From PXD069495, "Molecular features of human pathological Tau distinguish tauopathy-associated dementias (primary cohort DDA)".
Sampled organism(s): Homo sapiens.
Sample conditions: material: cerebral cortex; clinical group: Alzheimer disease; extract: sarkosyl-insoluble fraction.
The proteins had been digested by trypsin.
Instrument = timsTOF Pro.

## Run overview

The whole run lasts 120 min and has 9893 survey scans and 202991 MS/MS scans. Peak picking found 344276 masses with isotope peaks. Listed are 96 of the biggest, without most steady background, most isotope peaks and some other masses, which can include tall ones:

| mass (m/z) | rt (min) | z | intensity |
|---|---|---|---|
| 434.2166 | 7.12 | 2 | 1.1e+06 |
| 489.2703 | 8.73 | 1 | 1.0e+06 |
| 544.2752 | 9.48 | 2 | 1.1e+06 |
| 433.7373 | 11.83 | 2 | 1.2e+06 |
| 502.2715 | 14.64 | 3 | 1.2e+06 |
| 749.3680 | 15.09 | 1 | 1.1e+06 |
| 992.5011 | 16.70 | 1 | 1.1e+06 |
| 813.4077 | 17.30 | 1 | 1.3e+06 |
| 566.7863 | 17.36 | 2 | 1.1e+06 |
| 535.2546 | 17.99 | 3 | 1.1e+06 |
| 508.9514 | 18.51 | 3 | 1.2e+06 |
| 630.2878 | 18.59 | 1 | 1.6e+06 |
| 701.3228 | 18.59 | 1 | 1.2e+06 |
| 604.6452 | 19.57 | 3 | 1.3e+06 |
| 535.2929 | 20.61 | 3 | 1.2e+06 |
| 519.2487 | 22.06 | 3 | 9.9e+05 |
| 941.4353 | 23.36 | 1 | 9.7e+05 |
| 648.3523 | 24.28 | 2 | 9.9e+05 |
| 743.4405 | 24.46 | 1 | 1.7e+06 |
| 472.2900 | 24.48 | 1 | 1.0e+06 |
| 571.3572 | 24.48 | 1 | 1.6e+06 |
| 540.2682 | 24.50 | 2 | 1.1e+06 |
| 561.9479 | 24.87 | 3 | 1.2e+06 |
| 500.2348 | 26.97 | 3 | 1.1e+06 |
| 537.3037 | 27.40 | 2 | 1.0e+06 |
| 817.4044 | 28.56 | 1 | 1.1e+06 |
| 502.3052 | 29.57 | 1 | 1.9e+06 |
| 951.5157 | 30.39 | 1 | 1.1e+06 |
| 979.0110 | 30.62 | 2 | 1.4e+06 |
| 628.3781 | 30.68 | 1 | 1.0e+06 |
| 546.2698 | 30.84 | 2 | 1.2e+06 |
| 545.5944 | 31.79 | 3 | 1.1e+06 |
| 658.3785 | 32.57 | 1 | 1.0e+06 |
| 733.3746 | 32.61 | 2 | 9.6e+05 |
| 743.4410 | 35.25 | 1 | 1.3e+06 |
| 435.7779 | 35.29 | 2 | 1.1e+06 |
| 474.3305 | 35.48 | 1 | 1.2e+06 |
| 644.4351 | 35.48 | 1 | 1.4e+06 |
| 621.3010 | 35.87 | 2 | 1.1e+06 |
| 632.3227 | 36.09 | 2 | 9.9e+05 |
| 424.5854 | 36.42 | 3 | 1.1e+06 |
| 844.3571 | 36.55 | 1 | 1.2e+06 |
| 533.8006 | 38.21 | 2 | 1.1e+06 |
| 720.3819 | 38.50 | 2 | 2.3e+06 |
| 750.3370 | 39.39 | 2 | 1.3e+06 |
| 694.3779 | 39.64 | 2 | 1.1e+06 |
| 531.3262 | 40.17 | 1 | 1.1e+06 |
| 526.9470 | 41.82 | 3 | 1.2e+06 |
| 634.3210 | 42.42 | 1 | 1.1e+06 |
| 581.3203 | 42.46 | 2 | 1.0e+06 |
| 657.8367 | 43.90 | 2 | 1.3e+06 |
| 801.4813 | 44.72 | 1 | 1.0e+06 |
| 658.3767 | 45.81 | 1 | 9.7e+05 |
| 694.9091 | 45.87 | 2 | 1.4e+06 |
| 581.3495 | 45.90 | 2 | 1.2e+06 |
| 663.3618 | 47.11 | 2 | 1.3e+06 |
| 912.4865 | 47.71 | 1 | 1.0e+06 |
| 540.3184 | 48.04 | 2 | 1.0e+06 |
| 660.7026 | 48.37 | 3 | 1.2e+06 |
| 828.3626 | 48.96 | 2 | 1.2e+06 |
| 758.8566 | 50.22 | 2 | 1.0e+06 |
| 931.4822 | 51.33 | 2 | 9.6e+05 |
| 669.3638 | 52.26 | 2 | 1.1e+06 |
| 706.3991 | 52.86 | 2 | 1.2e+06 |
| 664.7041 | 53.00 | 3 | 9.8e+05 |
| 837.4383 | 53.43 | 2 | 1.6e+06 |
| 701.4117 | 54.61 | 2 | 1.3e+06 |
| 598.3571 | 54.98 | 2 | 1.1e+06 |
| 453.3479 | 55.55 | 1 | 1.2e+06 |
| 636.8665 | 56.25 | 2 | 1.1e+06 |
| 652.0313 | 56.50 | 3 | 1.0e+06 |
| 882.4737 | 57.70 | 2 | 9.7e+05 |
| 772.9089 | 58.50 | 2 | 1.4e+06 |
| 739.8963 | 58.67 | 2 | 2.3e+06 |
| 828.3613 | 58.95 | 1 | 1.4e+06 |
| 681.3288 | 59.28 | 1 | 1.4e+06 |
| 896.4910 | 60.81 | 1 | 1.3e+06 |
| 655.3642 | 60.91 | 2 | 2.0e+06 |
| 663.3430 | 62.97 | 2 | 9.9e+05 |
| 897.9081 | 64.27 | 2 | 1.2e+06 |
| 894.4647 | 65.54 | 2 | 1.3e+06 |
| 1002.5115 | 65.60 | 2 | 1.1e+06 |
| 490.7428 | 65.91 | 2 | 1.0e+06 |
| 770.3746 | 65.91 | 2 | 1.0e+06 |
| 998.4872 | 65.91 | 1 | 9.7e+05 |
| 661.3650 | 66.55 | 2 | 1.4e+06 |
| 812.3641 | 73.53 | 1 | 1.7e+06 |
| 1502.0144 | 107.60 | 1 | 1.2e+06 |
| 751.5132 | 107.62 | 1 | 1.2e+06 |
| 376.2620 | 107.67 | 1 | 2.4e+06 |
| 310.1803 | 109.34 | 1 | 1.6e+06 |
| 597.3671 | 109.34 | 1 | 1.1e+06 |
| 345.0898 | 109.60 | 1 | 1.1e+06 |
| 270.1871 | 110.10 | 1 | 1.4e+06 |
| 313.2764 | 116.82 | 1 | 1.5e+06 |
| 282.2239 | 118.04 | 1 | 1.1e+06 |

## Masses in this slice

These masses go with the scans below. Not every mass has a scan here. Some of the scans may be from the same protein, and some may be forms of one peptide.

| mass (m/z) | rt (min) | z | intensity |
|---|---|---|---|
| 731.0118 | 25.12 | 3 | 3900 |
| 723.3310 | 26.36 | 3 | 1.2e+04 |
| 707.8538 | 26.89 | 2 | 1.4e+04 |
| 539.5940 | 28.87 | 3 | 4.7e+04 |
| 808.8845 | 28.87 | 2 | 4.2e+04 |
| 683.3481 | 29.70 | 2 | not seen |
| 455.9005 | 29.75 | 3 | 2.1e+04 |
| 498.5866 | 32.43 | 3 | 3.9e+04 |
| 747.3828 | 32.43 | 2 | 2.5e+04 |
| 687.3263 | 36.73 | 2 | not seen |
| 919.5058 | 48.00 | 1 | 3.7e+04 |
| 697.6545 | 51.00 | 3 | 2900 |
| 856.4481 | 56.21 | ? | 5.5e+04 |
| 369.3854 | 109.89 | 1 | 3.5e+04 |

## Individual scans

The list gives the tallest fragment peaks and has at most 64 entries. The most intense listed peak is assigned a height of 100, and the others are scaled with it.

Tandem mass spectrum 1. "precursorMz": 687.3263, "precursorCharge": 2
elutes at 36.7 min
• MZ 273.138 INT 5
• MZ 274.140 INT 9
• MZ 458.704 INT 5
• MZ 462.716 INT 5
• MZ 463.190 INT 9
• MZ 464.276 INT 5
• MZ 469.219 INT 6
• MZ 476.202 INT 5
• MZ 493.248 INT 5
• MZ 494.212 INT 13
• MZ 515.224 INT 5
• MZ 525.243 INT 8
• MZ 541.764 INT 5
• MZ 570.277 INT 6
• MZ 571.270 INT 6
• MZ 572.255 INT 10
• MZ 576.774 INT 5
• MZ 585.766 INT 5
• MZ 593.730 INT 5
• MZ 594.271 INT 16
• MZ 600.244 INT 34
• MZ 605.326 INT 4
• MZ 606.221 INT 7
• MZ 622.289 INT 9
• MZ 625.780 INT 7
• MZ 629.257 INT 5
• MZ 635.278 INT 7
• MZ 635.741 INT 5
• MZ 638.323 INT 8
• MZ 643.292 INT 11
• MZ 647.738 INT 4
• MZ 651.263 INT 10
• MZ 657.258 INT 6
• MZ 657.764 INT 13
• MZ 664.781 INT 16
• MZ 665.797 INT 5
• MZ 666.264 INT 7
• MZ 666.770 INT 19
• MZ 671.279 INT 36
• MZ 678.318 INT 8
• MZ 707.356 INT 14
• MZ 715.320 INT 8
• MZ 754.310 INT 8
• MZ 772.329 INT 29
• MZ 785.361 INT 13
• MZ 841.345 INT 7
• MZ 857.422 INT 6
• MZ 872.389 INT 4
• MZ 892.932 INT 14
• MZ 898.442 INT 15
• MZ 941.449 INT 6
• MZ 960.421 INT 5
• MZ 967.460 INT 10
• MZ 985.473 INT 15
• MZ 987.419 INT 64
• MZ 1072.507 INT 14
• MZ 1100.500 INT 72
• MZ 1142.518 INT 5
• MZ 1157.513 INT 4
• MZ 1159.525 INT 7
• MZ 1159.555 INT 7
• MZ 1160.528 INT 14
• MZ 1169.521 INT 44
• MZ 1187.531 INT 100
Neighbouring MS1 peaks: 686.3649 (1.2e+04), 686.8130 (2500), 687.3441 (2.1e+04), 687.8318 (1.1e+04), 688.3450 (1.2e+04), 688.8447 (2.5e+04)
Ion assignments: y(3)+ +SPA (274.140) | b(4)+ (463.190) | b(5)+ +H (600.244) | b(6)+ +A (671.279) | b(7)+ +T (772.329) | b(10)+ +SGA (987.419) | b(10)++ (494.212) | b(11)+ +L (1100.500) | b(12)+ +S (1187.531) | b(12)++ (594.271) | b(7)-H2O+ (754.310) | b(8)-H2O+ (841.345) | b(12)-H2O+ (1169.521) | a(11)+ (1072.507) | precursor-H2O++ (678.318) | int PYHA (469.219)
Best match: SDPYHATSGALSPA
Conf.: 0.99
Source protein: Gap junction alpha-1 protein (GJA1, P17302)

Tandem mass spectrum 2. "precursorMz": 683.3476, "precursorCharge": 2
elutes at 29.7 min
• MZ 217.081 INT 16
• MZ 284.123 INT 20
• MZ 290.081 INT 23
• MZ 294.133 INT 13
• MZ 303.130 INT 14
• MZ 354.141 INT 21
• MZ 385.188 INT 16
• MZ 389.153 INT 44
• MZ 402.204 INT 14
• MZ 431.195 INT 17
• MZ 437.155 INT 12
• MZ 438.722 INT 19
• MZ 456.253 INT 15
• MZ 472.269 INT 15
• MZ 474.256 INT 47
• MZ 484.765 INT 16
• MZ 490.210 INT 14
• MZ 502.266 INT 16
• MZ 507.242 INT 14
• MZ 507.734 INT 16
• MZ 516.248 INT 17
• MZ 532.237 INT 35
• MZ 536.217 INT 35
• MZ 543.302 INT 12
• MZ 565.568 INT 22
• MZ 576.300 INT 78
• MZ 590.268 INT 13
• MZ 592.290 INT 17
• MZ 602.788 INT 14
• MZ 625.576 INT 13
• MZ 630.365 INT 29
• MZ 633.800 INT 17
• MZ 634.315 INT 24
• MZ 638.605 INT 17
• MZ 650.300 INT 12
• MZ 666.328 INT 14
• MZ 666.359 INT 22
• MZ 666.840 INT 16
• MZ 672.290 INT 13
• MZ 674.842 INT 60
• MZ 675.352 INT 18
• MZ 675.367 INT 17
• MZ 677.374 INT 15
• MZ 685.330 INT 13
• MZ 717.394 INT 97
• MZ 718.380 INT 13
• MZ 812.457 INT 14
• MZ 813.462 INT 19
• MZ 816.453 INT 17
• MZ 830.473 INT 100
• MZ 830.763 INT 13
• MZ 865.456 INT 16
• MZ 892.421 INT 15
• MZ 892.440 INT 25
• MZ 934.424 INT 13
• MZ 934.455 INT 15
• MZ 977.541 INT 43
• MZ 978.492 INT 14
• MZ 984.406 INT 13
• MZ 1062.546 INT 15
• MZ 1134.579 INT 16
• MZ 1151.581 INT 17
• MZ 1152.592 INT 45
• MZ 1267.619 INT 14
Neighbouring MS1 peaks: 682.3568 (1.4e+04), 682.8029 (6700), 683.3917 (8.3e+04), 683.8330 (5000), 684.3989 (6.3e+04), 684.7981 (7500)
Ion assignments: y(4)+ (474.256) | y(5)+ +R (630.365) | y(6)+ +S (717.394) | y(7)+ +L (830.473) | y(8)+ +F (977.541) | y(9)+ +C[Propionamide] (1151.581) | y(9)++ (576.300) | y(10)++ +D (633.800) | b(3)+ +VDC[Propionamide] (389.153) | b(4)+ +F (536.217) | b(7)+ +LSR (892.440) | y(4)-H2O+ (456.253) | y(7)-H2O+ (812.457) | y(7)-NH3+ (813.462) | y(9)-NH3+ (1134.579) | precursor-NH3++ (674.842) | int DC[Propionamide] (290.081)
Best match: VDC[Propionamide]FLSRPTEK
Conf.: 0.99
Source protein: Gap junction alpha-1 protein (GJA1, P17302) (or a close relative)

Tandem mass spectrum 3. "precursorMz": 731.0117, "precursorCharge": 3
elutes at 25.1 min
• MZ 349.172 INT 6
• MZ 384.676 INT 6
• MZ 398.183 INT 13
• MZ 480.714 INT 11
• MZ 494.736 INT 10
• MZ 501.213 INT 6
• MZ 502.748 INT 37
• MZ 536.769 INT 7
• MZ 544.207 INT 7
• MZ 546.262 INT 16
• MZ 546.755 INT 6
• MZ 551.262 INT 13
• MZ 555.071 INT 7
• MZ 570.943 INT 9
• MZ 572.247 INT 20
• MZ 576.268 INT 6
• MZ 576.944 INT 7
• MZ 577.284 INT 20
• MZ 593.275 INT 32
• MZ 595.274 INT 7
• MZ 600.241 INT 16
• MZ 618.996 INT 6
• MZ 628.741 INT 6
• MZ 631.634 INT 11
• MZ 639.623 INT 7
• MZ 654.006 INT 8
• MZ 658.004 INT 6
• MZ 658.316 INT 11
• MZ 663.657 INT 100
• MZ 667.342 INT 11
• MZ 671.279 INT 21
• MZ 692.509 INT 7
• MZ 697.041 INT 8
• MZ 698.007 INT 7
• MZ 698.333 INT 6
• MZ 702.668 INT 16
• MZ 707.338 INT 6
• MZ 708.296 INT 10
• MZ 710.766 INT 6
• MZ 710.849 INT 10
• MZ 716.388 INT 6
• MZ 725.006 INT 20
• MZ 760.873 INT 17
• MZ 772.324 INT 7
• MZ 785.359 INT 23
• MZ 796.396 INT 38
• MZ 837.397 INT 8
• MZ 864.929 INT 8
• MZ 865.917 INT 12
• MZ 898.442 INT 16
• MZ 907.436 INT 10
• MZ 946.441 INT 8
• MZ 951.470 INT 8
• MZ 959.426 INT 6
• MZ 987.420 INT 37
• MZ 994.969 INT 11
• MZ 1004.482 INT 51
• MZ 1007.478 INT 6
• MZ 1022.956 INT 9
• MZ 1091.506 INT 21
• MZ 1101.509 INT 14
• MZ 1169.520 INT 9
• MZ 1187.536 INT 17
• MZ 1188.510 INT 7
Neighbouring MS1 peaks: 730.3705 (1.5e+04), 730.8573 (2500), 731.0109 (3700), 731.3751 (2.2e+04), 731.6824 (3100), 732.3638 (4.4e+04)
Against scan 1, the neutral mass is about 817.38 Da heavier. The peaks in common include that scan's b(5)+, b(6)+, b(7)+, b(10)+ and b(12)+. Shifted by that mass: scan 1's y(3)+ to 1091.506 (y(10)+ here).
Ion assignments: y(5)+ (593.275) | y(6)+ +D (708.296) | y(8)+ +AK (907.436) | y(9)+ +P (1004.482) | y(9)++ (502.748) | y(10)+ +S (1091.506) | y(10)++ (546.262) | y(15)++ (760.873) | y(16)++ +A (796.396) | y(17)++ +H (864.929) | y(18)++ +Y (946.441) | y(19)++ +P (994.969) | y(19)+++ (663.657) | b(5)+ (600.241) | b(6)+ +A (671.279) | b(7)+ +T (772.324) | b(10)+ +SGA (987.420) | b(12)+ +LS (1187.536) | b(20)++ (1022.956) | y(13)-NH3++ (658.316) | b(12)-H2O+ (1169.520) | a(5)+ (572.247) | a(10)+ (959.426) | precursor-H2O+++ (725.006) | int PYH (398.183)
Best match: SDPYHATSGALSPAKDC[Propionamide]GSQK
Conf.: 0.99
Source protein: Gap junction alpha-1 protein (GJA1, P17302)

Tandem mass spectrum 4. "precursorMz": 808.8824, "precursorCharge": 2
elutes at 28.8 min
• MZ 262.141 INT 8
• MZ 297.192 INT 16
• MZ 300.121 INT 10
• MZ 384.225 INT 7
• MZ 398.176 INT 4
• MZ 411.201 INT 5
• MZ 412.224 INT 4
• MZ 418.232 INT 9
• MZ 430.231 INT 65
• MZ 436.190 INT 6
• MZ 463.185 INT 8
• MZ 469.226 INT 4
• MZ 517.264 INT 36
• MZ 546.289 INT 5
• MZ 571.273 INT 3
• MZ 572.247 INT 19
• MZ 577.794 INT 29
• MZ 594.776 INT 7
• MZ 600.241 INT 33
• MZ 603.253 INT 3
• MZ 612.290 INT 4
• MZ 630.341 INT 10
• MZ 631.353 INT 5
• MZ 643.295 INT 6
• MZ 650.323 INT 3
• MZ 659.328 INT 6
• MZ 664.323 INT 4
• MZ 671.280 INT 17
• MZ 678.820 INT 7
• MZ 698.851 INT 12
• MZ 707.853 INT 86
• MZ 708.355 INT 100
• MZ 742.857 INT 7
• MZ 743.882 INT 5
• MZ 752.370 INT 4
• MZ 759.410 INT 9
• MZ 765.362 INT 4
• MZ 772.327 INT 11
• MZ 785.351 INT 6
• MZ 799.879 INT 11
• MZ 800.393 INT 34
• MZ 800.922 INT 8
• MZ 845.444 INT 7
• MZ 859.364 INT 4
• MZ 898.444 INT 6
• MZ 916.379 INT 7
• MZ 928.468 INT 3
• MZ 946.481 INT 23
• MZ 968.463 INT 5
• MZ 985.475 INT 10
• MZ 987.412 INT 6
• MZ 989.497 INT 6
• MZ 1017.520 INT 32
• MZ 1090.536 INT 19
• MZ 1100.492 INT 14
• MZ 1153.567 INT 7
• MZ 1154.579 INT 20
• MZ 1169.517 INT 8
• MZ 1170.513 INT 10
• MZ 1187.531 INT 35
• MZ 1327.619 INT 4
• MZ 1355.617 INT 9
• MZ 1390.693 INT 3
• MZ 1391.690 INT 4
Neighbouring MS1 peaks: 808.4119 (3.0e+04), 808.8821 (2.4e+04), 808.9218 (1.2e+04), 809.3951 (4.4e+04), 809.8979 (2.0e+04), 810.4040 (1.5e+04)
Against scan 1, this peptide measures about 243.11 Da heavier. The peaks in common include scan 1's b(4)+, b(5)+, b(6)+, b(7)+, b(10)+, b(11)+ and b(12)+. Moved by the same mass: scan 1's y(3)+ to 517.264 (y(5)+ here).
Ion assignments: y(2)+ +KD (262.141) | y(4)+ +PA (430.231) | y(5)+ +S (517.264) | y(6)+ +L (630.341) | y(9)+ +SGA (845.444) | y(10)+ +T (946.481) | y(11)+ +A (1017.520) | y(12)+ +H (1154.579) | y(12)++ (577.794) | y(13)++ +Y (659.328) | y(14)++ +P (707.853) | y(15)++ +D (765.362) | b(3)+ +SDP (300.121) | b(4)+ +Y (463.185) | b(5)+ +H (600.241) | b(6)+ +A (671.280) | b(7)+ +T (772.327) | b(8)+ +S (859.364) | b(9)+ +G (916.379) | b(10)+ +A (987.412) | b(11)+ +L (1100.492) | b(12)+ +S (1187.531) | b(14)+ +PA (1355.617) | y(4)-H2O+ (412.224) | y(10)-H2O+ (928.468) | y(13)-H2O++ (650.323) | y(14)-H2O++ (698.851) | b(12)-H2O+ (1169.517) | a(5)+ (572.247) | precursor-H2O++ (799.879) | int PAK (297.192) | int SPAK (384.225) | y(14)++ isotope (708.355) | b(12)-H2O+ isotope (1170.513)
Best match: SDPYHATSGALSPAKD
Conf.: 0.99
Source protein: Gap junction alpha-1 protein (GJA1, P17302)

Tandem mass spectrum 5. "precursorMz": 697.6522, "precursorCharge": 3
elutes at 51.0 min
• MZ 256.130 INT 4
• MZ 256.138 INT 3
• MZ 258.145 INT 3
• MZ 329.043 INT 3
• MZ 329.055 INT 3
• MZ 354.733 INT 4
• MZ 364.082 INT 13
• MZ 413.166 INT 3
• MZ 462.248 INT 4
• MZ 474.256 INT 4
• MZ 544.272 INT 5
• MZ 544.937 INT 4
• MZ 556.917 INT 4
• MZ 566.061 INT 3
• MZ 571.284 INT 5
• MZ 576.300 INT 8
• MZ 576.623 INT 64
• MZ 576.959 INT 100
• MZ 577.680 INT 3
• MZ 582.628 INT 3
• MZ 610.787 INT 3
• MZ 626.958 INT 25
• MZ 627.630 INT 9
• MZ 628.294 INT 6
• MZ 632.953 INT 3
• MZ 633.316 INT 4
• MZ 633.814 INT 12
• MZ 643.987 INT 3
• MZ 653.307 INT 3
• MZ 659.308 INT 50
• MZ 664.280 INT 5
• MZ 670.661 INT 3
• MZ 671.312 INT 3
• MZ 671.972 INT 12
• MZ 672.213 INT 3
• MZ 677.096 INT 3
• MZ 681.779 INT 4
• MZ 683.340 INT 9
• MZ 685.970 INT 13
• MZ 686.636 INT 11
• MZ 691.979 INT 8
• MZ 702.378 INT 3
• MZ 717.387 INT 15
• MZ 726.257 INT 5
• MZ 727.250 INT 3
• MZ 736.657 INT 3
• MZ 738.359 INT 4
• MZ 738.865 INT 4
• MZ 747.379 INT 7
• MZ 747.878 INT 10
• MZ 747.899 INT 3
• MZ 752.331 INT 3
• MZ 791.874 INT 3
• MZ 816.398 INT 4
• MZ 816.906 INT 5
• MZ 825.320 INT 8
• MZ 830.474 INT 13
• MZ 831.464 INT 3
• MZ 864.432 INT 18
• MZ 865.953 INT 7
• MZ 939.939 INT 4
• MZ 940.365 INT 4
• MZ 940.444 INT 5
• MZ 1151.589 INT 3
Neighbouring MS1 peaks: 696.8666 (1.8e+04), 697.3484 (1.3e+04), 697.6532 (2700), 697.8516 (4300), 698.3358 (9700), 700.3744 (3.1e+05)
Against scan 2, this peptide measures about 725.25 Da heavier. Recurring here: scan 2's y(4)+, y(6)+, y(7)+, y(9)+, y(9)++ and y(10)++.
Ion assignments: y(4)+ (474.256) | y(6)+ +SR (717.387) | y(7)+ +L (830.474) | y(9)+ +C[Propionamide]F (1151.589) | y(9)++ (576.300) | y(10)++ +D (633.814) | y(11)++ +V (683.340) | y(12)++ +Q (747.379) | y(14)++ +PH (864.432) | y(14)+++ (576.623) | y(15)++ +C[Trioxidation] (939.939) | y(15)+++ (626.958) | y(16)+++ +P (659.308) | b(3)+ +DPC[Trioxidation] (364.082) | b(6)+ +PHQ (726.257) | b(7)+ +V (825.320) | b(7)++ (413.166) | b(8)+ +D (940.365) | y(2)-H2O+ (258.145) | y(12)-H2O++ (738.359) | y(12)-NH3++ (738.865) | precursor-NH3+++ (691.979) | int PHQV (462.248) | y(14)+++ isotope (576.959) | y(12)++ isotope (747.878) | y(15)++ isotope (940.444)
Best match: DPC[Trioxidation]PHQVDC[Propionamide]FLSRPTEK
Conf.: 0.90
Source protein: Gap junction alpha-1 protein (GJA1, P17302)

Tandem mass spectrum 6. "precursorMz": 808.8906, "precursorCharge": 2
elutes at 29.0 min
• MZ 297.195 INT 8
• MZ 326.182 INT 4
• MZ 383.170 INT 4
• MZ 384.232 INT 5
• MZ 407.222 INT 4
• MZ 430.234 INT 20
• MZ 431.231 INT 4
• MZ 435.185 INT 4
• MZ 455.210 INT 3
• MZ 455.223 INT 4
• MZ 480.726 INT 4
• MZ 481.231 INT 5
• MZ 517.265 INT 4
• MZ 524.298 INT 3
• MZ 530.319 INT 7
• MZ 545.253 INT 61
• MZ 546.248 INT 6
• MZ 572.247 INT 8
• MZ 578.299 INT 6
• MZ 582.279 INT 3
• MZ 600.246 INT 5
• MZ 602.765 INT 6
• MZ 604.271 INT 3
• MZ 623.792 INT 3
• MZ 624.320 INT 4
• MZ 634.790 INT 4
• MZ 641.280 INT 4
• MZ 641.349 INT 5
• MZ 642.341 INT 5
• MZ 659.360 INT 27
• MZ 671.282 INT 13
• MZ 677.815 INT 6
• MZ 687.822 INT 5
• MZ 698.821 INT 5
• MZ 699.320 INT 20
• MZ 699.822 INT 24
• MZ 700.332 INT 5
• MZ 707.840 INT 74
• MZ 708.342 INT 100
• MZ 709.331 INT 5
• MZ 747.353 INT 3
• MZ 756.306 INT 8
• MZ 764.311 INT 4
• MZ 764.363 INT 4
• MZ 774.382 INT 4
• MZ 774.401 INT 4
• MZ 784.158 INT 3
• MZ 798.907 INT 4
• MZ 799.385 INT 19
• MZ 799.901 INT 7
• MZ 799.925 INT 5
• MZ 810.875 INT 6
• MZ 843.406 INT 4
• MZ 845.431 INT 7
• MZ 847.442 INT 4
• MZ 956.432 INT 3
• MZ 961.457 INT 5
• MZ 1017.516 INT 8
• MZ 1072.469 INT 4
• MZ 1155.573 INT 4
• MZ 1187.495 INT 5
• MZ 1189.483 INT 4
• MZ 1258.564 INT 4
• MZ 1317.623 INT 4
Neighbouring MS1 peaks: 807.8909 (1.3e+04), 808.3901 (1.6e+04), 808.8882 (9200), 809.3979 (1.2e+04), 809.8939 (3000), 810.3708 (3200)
Ion assignments: y(4)+ (430.234) | y(5)+ +S (517.265) | y(9)+ (845.431) | y(11)+ +AT (1017.516) | y(13)+ +YH (1317.623) | y(14)++ +P (707.840) | b(5)+ (600.246) | b(6)+ +A (671.282) | a(5)+ (572.247) | int PAK (297.195) | y(14)++ isotope (708.342)
Best match: SDPYHATSGALSPAKD
Conf.: 0.40
Runners-up: other (0.60)
Source protein: Gap junction alpha-1 protein (GJA1, P17302), if the peptide is right

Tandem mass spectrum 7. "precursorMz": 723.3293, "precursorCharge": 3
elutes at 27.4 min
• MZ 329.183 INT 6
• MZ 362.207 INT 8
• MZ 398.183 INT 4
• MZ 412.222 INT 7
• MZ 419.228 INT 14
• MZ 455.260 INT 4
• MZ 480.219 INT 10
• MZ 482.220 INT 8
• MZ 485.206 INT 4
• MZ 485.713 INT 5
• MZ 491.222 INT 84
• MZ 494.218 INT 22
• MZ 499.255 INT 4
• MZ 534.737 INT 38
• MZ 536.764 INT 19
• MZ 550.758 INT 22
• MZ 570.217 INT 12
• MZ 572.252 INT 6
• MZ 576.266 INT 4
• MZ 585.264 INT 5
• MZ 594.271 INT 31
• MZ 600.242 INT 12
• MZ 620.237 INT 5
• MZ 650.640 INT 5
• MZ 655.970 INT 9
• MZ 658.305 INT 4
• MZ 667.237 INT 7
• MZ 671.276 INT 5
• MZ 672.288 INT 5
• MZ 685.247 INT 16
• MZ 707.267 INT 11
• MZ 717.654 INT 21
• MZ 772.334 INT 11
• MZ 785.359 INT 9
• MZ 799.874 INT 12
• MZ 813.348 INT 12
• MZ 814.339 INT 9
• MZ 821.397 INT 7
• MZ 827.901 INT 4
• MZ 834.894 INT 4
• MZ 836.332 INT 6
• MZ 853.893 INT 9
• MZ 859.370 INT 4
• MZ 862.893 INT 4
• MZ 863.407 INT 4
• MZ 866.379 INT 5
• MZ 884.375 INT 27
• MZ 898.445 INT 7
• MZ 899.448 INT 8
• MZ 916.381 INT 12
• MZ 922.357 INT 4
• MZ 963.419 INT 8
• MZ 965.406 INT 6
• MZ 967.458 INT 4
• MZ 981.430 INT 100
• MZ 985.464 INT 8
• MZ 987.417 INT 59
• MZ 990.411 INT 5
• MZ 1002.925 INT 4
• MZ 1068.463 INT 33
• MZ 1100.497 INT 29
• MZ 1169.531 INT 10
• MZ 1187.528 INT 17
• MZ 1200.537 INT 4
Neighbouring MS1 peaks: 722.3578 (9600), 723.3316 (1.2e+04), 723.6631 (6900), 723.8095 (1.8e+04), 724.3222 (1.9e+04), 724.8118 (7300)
Relative to scan 3, the neutral mass is about 23.05 Da lighter. Recurring here: that scan's b(5)+, b(6)+, b(7)+, b(10)+ and b(12)+. Moved by the same mass, divided by the ion's charge: scan 3's y(5)+ to 570.217, y(6)+ to 685.247, y(8)+ to 884.375, y(9)+ to 981.430, y(9)++ to 491.222.
Ion assignments: y(3)+ +SQK (362.207) | y(4)+ +G (419.228) | y(5)+ +C[Trioxidation] (570.217) | y(6)+ +D (685.247) | y(7)+ +K (813.348) | y(8)+ +A (884.375) | y(9)+ +P (981.430) | y(9)++ (491.222) | y(10)+ +S (1068.463) | y(10)++ (534.737) | y(19)+++ (655.970) | b(5)+ (600.242) | b(6)+ +A (671.276) | b(7)+ +T (772.334) | b(8)+ +S (859.370) | b(9)+ +G (916.381) | b(10)+ +A (987.417) | b(10)++ (494.218) | b(11)+ +L (1100.497) | b(11)++ (550.758) | b(12)+ +S (1187.528) | b(12)++ (594.271) | b(16)++ (799.874) | y(6)-H2O+ (667.237) | y(8)-H2O+ (866.379) | y(9)-H2O+ (963.419) | y(9)-H2O++ (482.220) | b(10)-H2O++ (485.206) | b(12)-H2O+ (1169.531) | b(12)-H2O++ (585.264) | b(20)-NH3++ (1002.925) | precursor-NH3+++ (717.654) | int SGAL (329.183) | int PYH (398.183) | int PAKD (412.222) | int PAKDC[Trioxidation]G (620.237)
Best match: SDPYHATSGALSPAKDC[Trioxidation]GSQK
Conf.: 0.90
Source protein: Gap junction alpha-1 protein (GJA1, P17302)

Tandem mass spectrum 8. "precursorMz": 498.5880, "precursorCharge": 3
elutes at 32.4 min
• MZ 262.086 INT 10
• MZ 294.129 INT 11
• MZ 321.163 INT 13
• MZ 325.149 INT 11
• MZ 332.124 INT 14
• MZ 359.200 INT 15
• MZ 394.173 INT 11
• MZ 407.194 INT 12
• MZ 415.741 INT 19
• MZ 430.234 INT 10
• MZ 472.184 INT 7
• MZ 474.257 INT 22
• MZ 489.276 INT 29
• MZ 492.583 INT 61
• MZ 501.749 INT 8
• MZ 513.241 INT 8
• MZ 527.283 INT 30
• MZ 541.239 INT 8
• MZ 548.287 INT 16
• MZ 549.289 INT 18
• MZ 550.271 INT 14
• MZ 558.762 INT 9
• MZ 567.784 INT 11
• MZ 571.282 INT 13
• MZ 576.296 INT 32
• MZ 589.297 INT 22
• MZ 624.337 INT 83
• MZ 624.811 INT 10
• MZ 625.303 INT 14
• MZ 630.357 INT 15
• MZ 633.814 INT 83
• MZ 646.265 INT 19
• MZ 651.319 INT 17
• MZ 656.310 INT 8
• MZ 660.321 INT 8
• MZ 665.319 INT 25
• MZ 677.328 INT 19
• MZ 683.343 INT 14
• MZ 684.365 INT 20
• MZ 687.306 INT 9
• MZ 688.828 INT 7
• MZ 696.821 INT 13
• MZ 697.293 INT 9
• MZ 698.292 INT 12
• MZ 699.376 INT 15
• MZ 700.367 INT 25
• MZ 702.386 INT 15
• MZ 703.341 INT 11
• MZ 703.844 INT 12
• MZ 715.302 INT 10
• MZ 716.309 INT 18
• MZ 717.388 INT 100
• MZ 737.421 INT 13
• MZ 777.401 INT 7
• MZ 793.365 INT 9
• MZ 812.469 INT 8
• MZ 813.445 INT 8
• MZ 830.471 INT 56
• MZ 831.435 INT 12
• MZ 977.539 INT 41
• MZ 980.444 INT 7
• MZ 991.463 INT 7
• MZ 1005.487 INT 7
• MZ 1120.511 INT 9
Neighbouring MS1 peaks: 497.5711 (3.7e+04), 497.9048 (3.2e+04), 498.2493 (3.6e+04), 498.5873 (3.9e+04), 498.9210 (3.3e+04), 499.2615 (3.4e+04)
Compared with scan 2, this peptide measures about 128.06 Da heavier. Shared peaks include scan 2's y(4)+, y(5)+, y(6)+, y(7)+, y(8)+, y(9)++ and y(10)++.
Ion assignments: y(4)+ (474.257) | y(5)+ +R (630.357) | y(6)+ +S (717.388) | y(6)++ (359.200) | y(7)+ +L (830.471) | y(7)++ (415.741) | y(8)+ +F (977.539) | y(8)++ (489.276) | y(9)++ +C[Propionamide] (576.296) | y(10)++ +D (633.814) | y(11)++ +V (683.343) | y(6)-H2O+ (699.376) | y(6)-NH3+ (700.367) | y(7)-H2O+ (812.469) | y(7)-NH3+ (813.445) | y(9)-NH3++ (567.784) | y(10)-H2O++ (624.811) | y(10)-NH3++ (625.303) | b(3)-H2O+ (325.149) | b(5)-H2O+ (646.265) | b(8)-H2O++ (501.749) | b(9)-H2O++ (550.271) | b(11)-H2O++ (665.319) | precursor-H2O+++ (492.583)
Best match: QVDC[Propionamide]FLSRPTEK
Conf.: 0.99
Source protein: Gap junction alpha-1 protein (GJA1, P17302)

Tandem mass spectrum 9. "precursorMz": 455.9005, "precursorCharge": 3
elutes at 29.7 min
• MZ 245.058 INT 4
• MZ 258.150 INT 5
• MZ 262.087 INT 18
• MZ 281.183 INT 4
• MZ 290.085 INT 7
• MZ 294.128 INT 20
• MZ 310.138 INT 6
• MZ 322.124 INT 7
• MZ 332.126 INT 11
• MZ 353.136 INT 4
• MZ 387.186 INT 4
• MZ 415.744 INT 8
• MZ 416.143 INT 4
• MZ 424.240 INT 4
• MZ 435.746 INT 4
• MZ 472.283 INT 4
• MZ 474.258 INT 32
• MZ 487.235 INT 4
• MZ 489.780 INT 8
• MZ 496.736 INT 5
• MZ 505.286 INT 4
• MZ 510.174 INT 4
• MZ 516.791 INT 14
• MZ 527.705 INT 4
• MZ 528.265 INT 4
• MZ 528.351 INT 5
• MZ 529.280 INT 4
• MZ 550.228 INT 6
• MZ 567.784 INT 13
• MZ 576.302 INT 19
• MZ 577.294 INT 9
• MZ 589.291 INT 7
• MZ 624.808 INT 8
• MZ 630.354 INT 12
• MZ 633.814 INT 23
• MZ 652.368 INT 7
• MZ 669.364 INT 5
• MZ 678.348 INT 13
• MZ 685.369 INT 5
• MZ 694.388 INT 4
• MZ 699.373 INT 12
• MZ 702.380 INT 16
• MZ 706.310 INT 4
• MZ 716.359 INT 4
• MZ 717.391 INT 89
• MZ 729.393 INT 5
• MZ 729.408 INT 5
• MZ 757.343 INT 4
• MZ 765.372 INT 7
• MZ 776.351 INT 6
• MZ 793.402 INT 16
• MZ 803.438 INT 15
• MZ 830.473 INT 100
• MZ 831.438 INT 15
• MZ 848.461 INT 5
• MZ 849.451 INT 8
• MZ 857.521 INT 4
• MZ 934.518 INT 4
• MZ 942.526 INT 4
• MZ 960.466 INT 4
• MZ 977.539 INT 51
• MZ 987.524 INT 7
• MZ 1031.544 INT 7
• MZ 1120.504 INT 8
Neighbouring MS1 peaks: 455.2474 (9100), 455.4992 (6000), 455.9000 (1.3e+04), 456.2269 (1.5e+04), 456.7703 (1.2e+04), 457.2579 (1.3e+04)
Same neutral mass as scan 2, in a different charge state and at about the same time. Recurring here: that scan's y(4)+, y(5)+, y(6)+, y(7)+, y(8)+, y(9)++ and y(10)++.
Ion assignments: y(4)+ (474.258) | y(5)+ +R (630.354) | y(6)+ +S (717.391) | y(7)+ +L (830.473) | y(7)++ (415.744) | y(8)+ +F (977.539) | y(9)++ +C[Propionamide] (576.302) | y(10)++ +D (633.814) | y(2)-H2O+ (258.150) | y(6)-H2O+ (699.373) | y(9)-NH3++ (567.784) | y(10)-H2O++ (624.808) | int C[Propionamide]F-CO (294.128) | int C[Propionamide]F (322.124)
Best match: VDC[Propionamide]FLSRPTEK
Conf.: 0.99
Source protein: Gap junction alpha-1 protein (GJA1, P17302) (or a close relative)

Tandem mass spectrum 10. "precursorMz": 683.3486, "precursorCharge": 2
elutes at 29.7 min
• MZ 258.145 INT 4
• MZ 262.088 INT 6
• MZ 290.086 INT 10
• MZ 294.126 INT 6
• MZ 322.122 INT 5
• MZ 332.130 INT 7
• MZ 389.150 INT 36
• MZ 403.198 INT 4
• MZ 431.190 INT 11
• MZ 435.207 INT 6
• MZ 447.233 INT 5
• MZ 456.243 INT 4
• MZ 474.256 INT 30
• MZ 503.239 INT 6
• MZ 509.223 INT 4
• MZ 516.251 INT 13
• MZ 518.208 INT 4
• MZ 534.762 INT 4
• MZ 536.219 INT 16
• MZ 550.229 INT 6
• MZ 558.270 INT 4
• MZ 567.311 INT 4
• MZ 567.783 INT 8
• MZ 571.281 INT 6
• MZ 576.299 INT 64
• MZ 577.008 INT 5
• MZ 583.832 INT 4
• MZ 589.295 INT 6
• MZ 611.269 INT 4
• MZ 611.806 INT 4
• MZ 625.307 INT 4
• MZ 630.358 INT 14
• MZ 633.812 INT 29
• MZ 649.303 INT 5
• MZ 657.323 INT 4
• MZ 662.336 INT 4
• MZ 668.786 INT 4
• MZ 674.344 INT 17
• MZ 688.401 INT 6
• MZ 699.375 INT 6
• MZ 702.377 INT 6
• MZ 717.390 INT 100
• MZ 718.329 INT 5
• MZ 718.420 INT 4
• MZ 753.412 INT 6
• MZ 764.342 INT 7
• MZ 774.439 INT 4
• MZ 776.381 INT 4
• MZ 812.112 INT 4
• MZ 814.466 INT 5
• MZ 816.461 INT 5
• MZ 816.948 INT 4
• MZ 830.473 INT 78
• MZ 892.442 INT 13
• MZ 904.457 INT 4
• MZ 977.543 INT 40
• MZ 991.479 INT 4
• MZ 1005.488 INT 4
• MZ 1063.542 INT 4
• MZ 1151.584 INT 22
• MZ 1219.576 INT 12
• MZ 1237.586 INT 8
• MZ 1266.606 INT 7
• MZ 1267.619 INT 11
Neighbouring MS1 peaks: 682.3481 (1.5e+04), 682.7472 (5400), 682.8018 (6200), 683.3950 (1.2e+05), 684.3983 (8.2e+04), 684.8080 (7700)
Same precursor as scan 2 and at about the same time. Shared peaks include scan 2's y(4)+, y(5)+, y(6)+, y(7)+, y(8)+, y(9)+, y(9)++ and y(10)++.
Ion assignments: y(4)+ (474.256) | y(5)+ +R (630.358) | y(6)+ +S (717.390) | y(7)+ +L (830.473) | y(8)+ +F (977.543) | y(9)+ +C[Propionamide] (1151.584) | y(9)++ (576.299) | y(10)+ +D (1266.606) | y(10)++ (633.812) | b(3)+ +VDC[Propionamide] (389.150) | b(4)+ +F (536.219) | b(5)+ +L (649.303) | b(7)+ +SR (892.442) | b(10)+ +PTE (1219.576) | y(2)-H2O+ (258.145) | y(4)-H2O+ (456.243) | y(6)-H2O+ (699.375) | y(9)-NH3++ (567.783) | b(4)-H2O+ (518.208) | b(6)-H2O+ (718.329) | precursor-H2O++ (674.344) | int C[Propionamide]F-CO (294.126) | int C[Propionamide]F (322.122) | int C[Propionamide]FL (435.207)
Best match: VDC[Propionamide]FLSRPTEK
Conf.: 0.99
Source protein: Gap junction alpha-1 protein (GJA1, P17302) (or a close relative)

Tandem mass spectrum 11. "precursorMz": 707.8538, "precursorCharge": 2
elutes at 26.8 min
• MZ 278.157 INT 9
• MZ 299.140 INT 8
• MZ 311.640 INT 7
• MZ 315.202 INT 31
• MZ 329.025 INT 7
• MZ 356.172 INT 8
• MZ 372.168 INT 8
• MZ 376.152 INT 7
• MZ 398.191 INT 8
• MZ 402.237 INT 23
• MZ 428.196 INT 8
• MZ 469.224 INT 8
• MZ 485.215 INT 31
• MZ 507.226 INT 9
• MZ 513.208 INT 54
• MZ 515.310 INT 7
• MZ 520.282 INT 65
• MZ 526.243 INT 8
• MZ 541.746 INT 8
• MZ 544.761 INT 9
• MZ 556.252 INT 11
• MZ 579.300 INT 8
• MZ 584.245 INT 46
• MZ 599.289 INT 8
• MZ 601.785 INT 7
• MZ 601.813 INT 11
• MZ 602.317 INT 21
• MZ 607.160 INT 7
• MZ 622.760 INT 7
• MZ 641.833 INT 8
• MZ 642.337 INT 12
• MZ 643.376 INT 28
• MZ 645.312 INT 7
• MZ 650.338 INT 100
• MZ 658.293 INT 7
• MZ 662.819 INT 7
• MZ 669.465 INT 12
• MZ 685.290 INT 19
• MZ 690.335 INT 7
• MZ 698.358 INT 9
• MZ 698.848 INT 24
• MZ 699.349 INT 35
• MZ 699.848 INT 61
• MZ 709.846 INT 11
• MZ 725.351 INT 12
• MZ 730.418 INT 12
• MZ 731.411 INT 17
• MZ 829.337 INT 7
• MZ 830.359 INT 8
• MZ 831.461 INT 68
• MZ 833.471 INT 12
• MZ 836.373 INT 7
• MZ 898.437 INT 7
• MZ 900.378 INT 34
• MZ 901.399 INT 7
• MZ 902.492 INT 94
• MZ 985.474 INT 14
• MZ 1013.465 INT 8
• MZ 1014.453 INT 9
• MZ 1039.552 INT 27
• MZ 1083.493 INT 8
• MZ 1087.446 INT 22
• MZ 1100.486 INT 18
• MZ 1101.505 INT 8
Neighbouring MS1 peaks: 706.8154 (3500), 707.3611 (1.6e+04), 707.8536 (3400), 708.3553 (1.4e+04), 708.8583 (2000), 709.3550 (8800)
Ion assignments: y(3)+ +PAK (315.202) | y(4)+ +S (402.237) | y(5)+ +L (515.310) | y(7)+ +GA (643.376) | y(8)+ +S (730.418) | y(9)+ +T (831.461) | y(10)+ +A (902.492) | y(11)+ +H (1039.552) | y(11)++ (520.282) | y(12)++ +Y (601.813) | y(13)++ +P (650.338) | b(3)+ +DPY (376.152) | b(4)+ +H (513.208) | b(5)+ +A (584.245) | b(6)+ +T (685.290) | b(8)+ +SG (829.337) | b(9)+ +A (900.378) | b(10)+ +L (1013.465) | b(11)+ +S (1100.486) | b(12)++ +P (599.289) | y(13)-NH3++ (641.833) | b(11)-H2O++ (541.746) | a(4)+ (485.215) | a(5)+ (556.252) | a(10)+ (985.474) | precursor-H2O++ (698.848) | precursor-NH3++ (699.349) | int YHA (372.168) | y(13)-NH3++ isotope (642.337)
Best match: DPYHATSGALSPAK
Conf.: 0.99
Source protein: Gap junction alpha-1 protein (GJA1, P17302)

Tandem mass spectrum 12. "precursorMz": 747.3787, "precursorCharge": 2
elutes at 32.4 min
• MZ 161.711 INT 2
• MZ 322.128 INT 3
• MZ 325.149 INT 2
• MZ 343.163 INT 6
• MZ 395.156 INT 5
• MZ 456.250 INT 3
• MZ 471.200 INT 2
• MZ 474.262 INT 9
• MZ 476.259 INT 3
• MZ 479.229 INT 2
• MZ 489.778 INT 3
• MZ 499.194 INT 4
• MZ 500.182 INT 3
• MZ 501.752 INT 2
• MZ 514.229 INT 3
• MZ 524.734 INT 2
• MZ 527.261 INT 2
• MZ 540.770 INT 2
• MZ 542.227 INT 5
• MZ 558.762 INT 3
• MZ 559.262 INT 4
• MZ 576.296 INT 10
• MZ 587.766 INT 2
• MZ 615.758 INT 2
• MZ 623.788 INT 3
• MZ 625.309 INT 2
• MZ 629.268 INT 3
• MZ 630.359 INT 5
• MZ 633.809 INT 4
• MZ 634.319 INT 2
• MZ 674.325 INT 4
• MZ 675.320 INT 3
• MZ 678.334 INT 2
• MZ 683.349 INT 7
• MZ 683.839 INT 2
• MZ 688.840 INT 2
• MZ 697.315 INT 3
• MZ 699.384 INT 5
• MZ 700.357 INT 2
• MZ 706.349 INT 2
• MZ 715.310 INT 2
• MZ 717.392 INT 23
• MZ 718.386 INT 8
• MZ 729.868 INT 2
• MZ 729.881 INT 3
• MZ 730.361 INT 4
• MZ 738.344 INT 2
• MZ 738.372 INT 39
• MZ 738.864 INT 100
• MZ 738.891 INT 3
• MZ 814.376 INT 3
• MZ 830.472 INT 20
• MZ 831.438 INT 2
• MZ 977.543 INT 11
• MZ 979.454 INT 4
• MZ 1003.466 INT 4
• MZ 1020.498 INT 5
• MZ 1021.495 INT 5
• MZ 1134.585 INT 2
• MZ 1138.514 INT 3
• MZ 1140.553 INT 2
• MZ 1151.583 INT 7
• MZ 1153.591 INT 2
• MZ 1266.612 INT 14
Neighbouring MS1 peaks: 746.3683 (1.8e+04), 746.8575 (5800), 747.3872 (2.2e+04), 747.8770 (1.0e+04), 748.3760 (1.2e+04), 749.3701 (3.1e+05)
Same neutral mass as scan 8, in a different charge state and at about the same time. The peaks in common include that scan's y(4)+, y(5)+, y(6)+, y(7)+, y(8)+, y(9)++, y(10)++ and y(11)++.
Ion assignments: y(4)+ (474.262) | y(5)+ +R (630.359) | y(6)+ +S (717.392) | y(7)+ +L (830.472) | y(8)+ +F (977.543) | y(9)+ +C[Propionamide] (1151.583) | y(9)++ (576.296) | y(10)+ +D (1266.612) | y(10)++ (633.809) | y(11)++ +V (683.349) | b(3)+ +QVD (343.163) | b(8)+ (1020.498) | b(11)++ +PTE (674.325) | y(4)-H2O+ (456.250) | y(6)-H2O+ (699.384) | y(6)-NH3+ (700.357) | y(10)-NH3++ (625.309) | b(3)-H2O+ (325.149) | b(4)-H2O+ (499.194) | b(4)-NH3+ (500.182) | b(8)-NH3+ (1003.466) | b(8)-H2O++ (501.752) | precursor-H2O++ (738.372) | precursor-NH3++ (738.864) | b(8)+ isotope (1021.495)
Best match: QVDC[Propionamide]FLSRPTEK
Conf.: 0.99
Source protein: Gap junction alpha-1 protein (GJA1, P17302)

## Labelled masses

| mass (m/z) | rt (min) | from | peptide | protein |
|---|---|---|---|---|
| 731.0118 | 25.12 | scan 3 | SDPYHATSGALSPAKDC[Propionamide]GSQK | GJA1 |
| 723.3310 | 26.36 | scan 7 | SDPYHATSGALSPAKDC[Trioxidation]GSQK | GJA1 |
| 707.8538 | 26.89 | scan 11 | DPYHATSGALSPAK | GJA1 |
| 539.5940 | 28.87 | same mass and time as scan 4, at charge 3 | SDPYHATSGALSPAKD | GJA1 |
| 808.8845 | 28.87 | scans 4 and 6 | SDPYHATSGALSPAKD | GJA1 |
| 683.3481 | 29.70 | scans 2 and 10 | VDC[Propionamide]FLSRPTEK | GJA1 (or a close relative) |
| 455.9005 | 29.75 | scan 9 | VDC[Propionamide]FLSRPTEK | GJA1 (or a close relative) |
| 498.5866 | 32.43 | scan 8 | QVDC[Propionamide]FLSRPTEK | GJA1 |
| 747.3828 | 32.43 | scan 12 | QVDC[Propionamide]FLSRPTEK | GJA1 |
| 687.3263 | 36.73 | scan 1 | SDPYHATSGALSPA | GJA1 |
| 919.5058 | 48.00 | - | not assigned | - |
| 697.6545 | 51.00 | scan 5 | DPC[Trioxidation]PHQVDC[Propionamide]FLSRPTEK | GJA1 |
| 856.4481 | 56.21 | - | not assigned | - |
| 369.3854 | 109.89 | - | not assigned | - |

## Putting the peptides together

- Scans 1, 2, 3, 4, 5, 7, 8, 9, 10, 11 and 12: 7 peptides of Gap junction alpha-1 protein (GJA1, P17302). These scans cover residues 190-206 and 244-264 of its 382 residues. 1 of the peptides could also come from a close relative. Scan 6 may belong here too.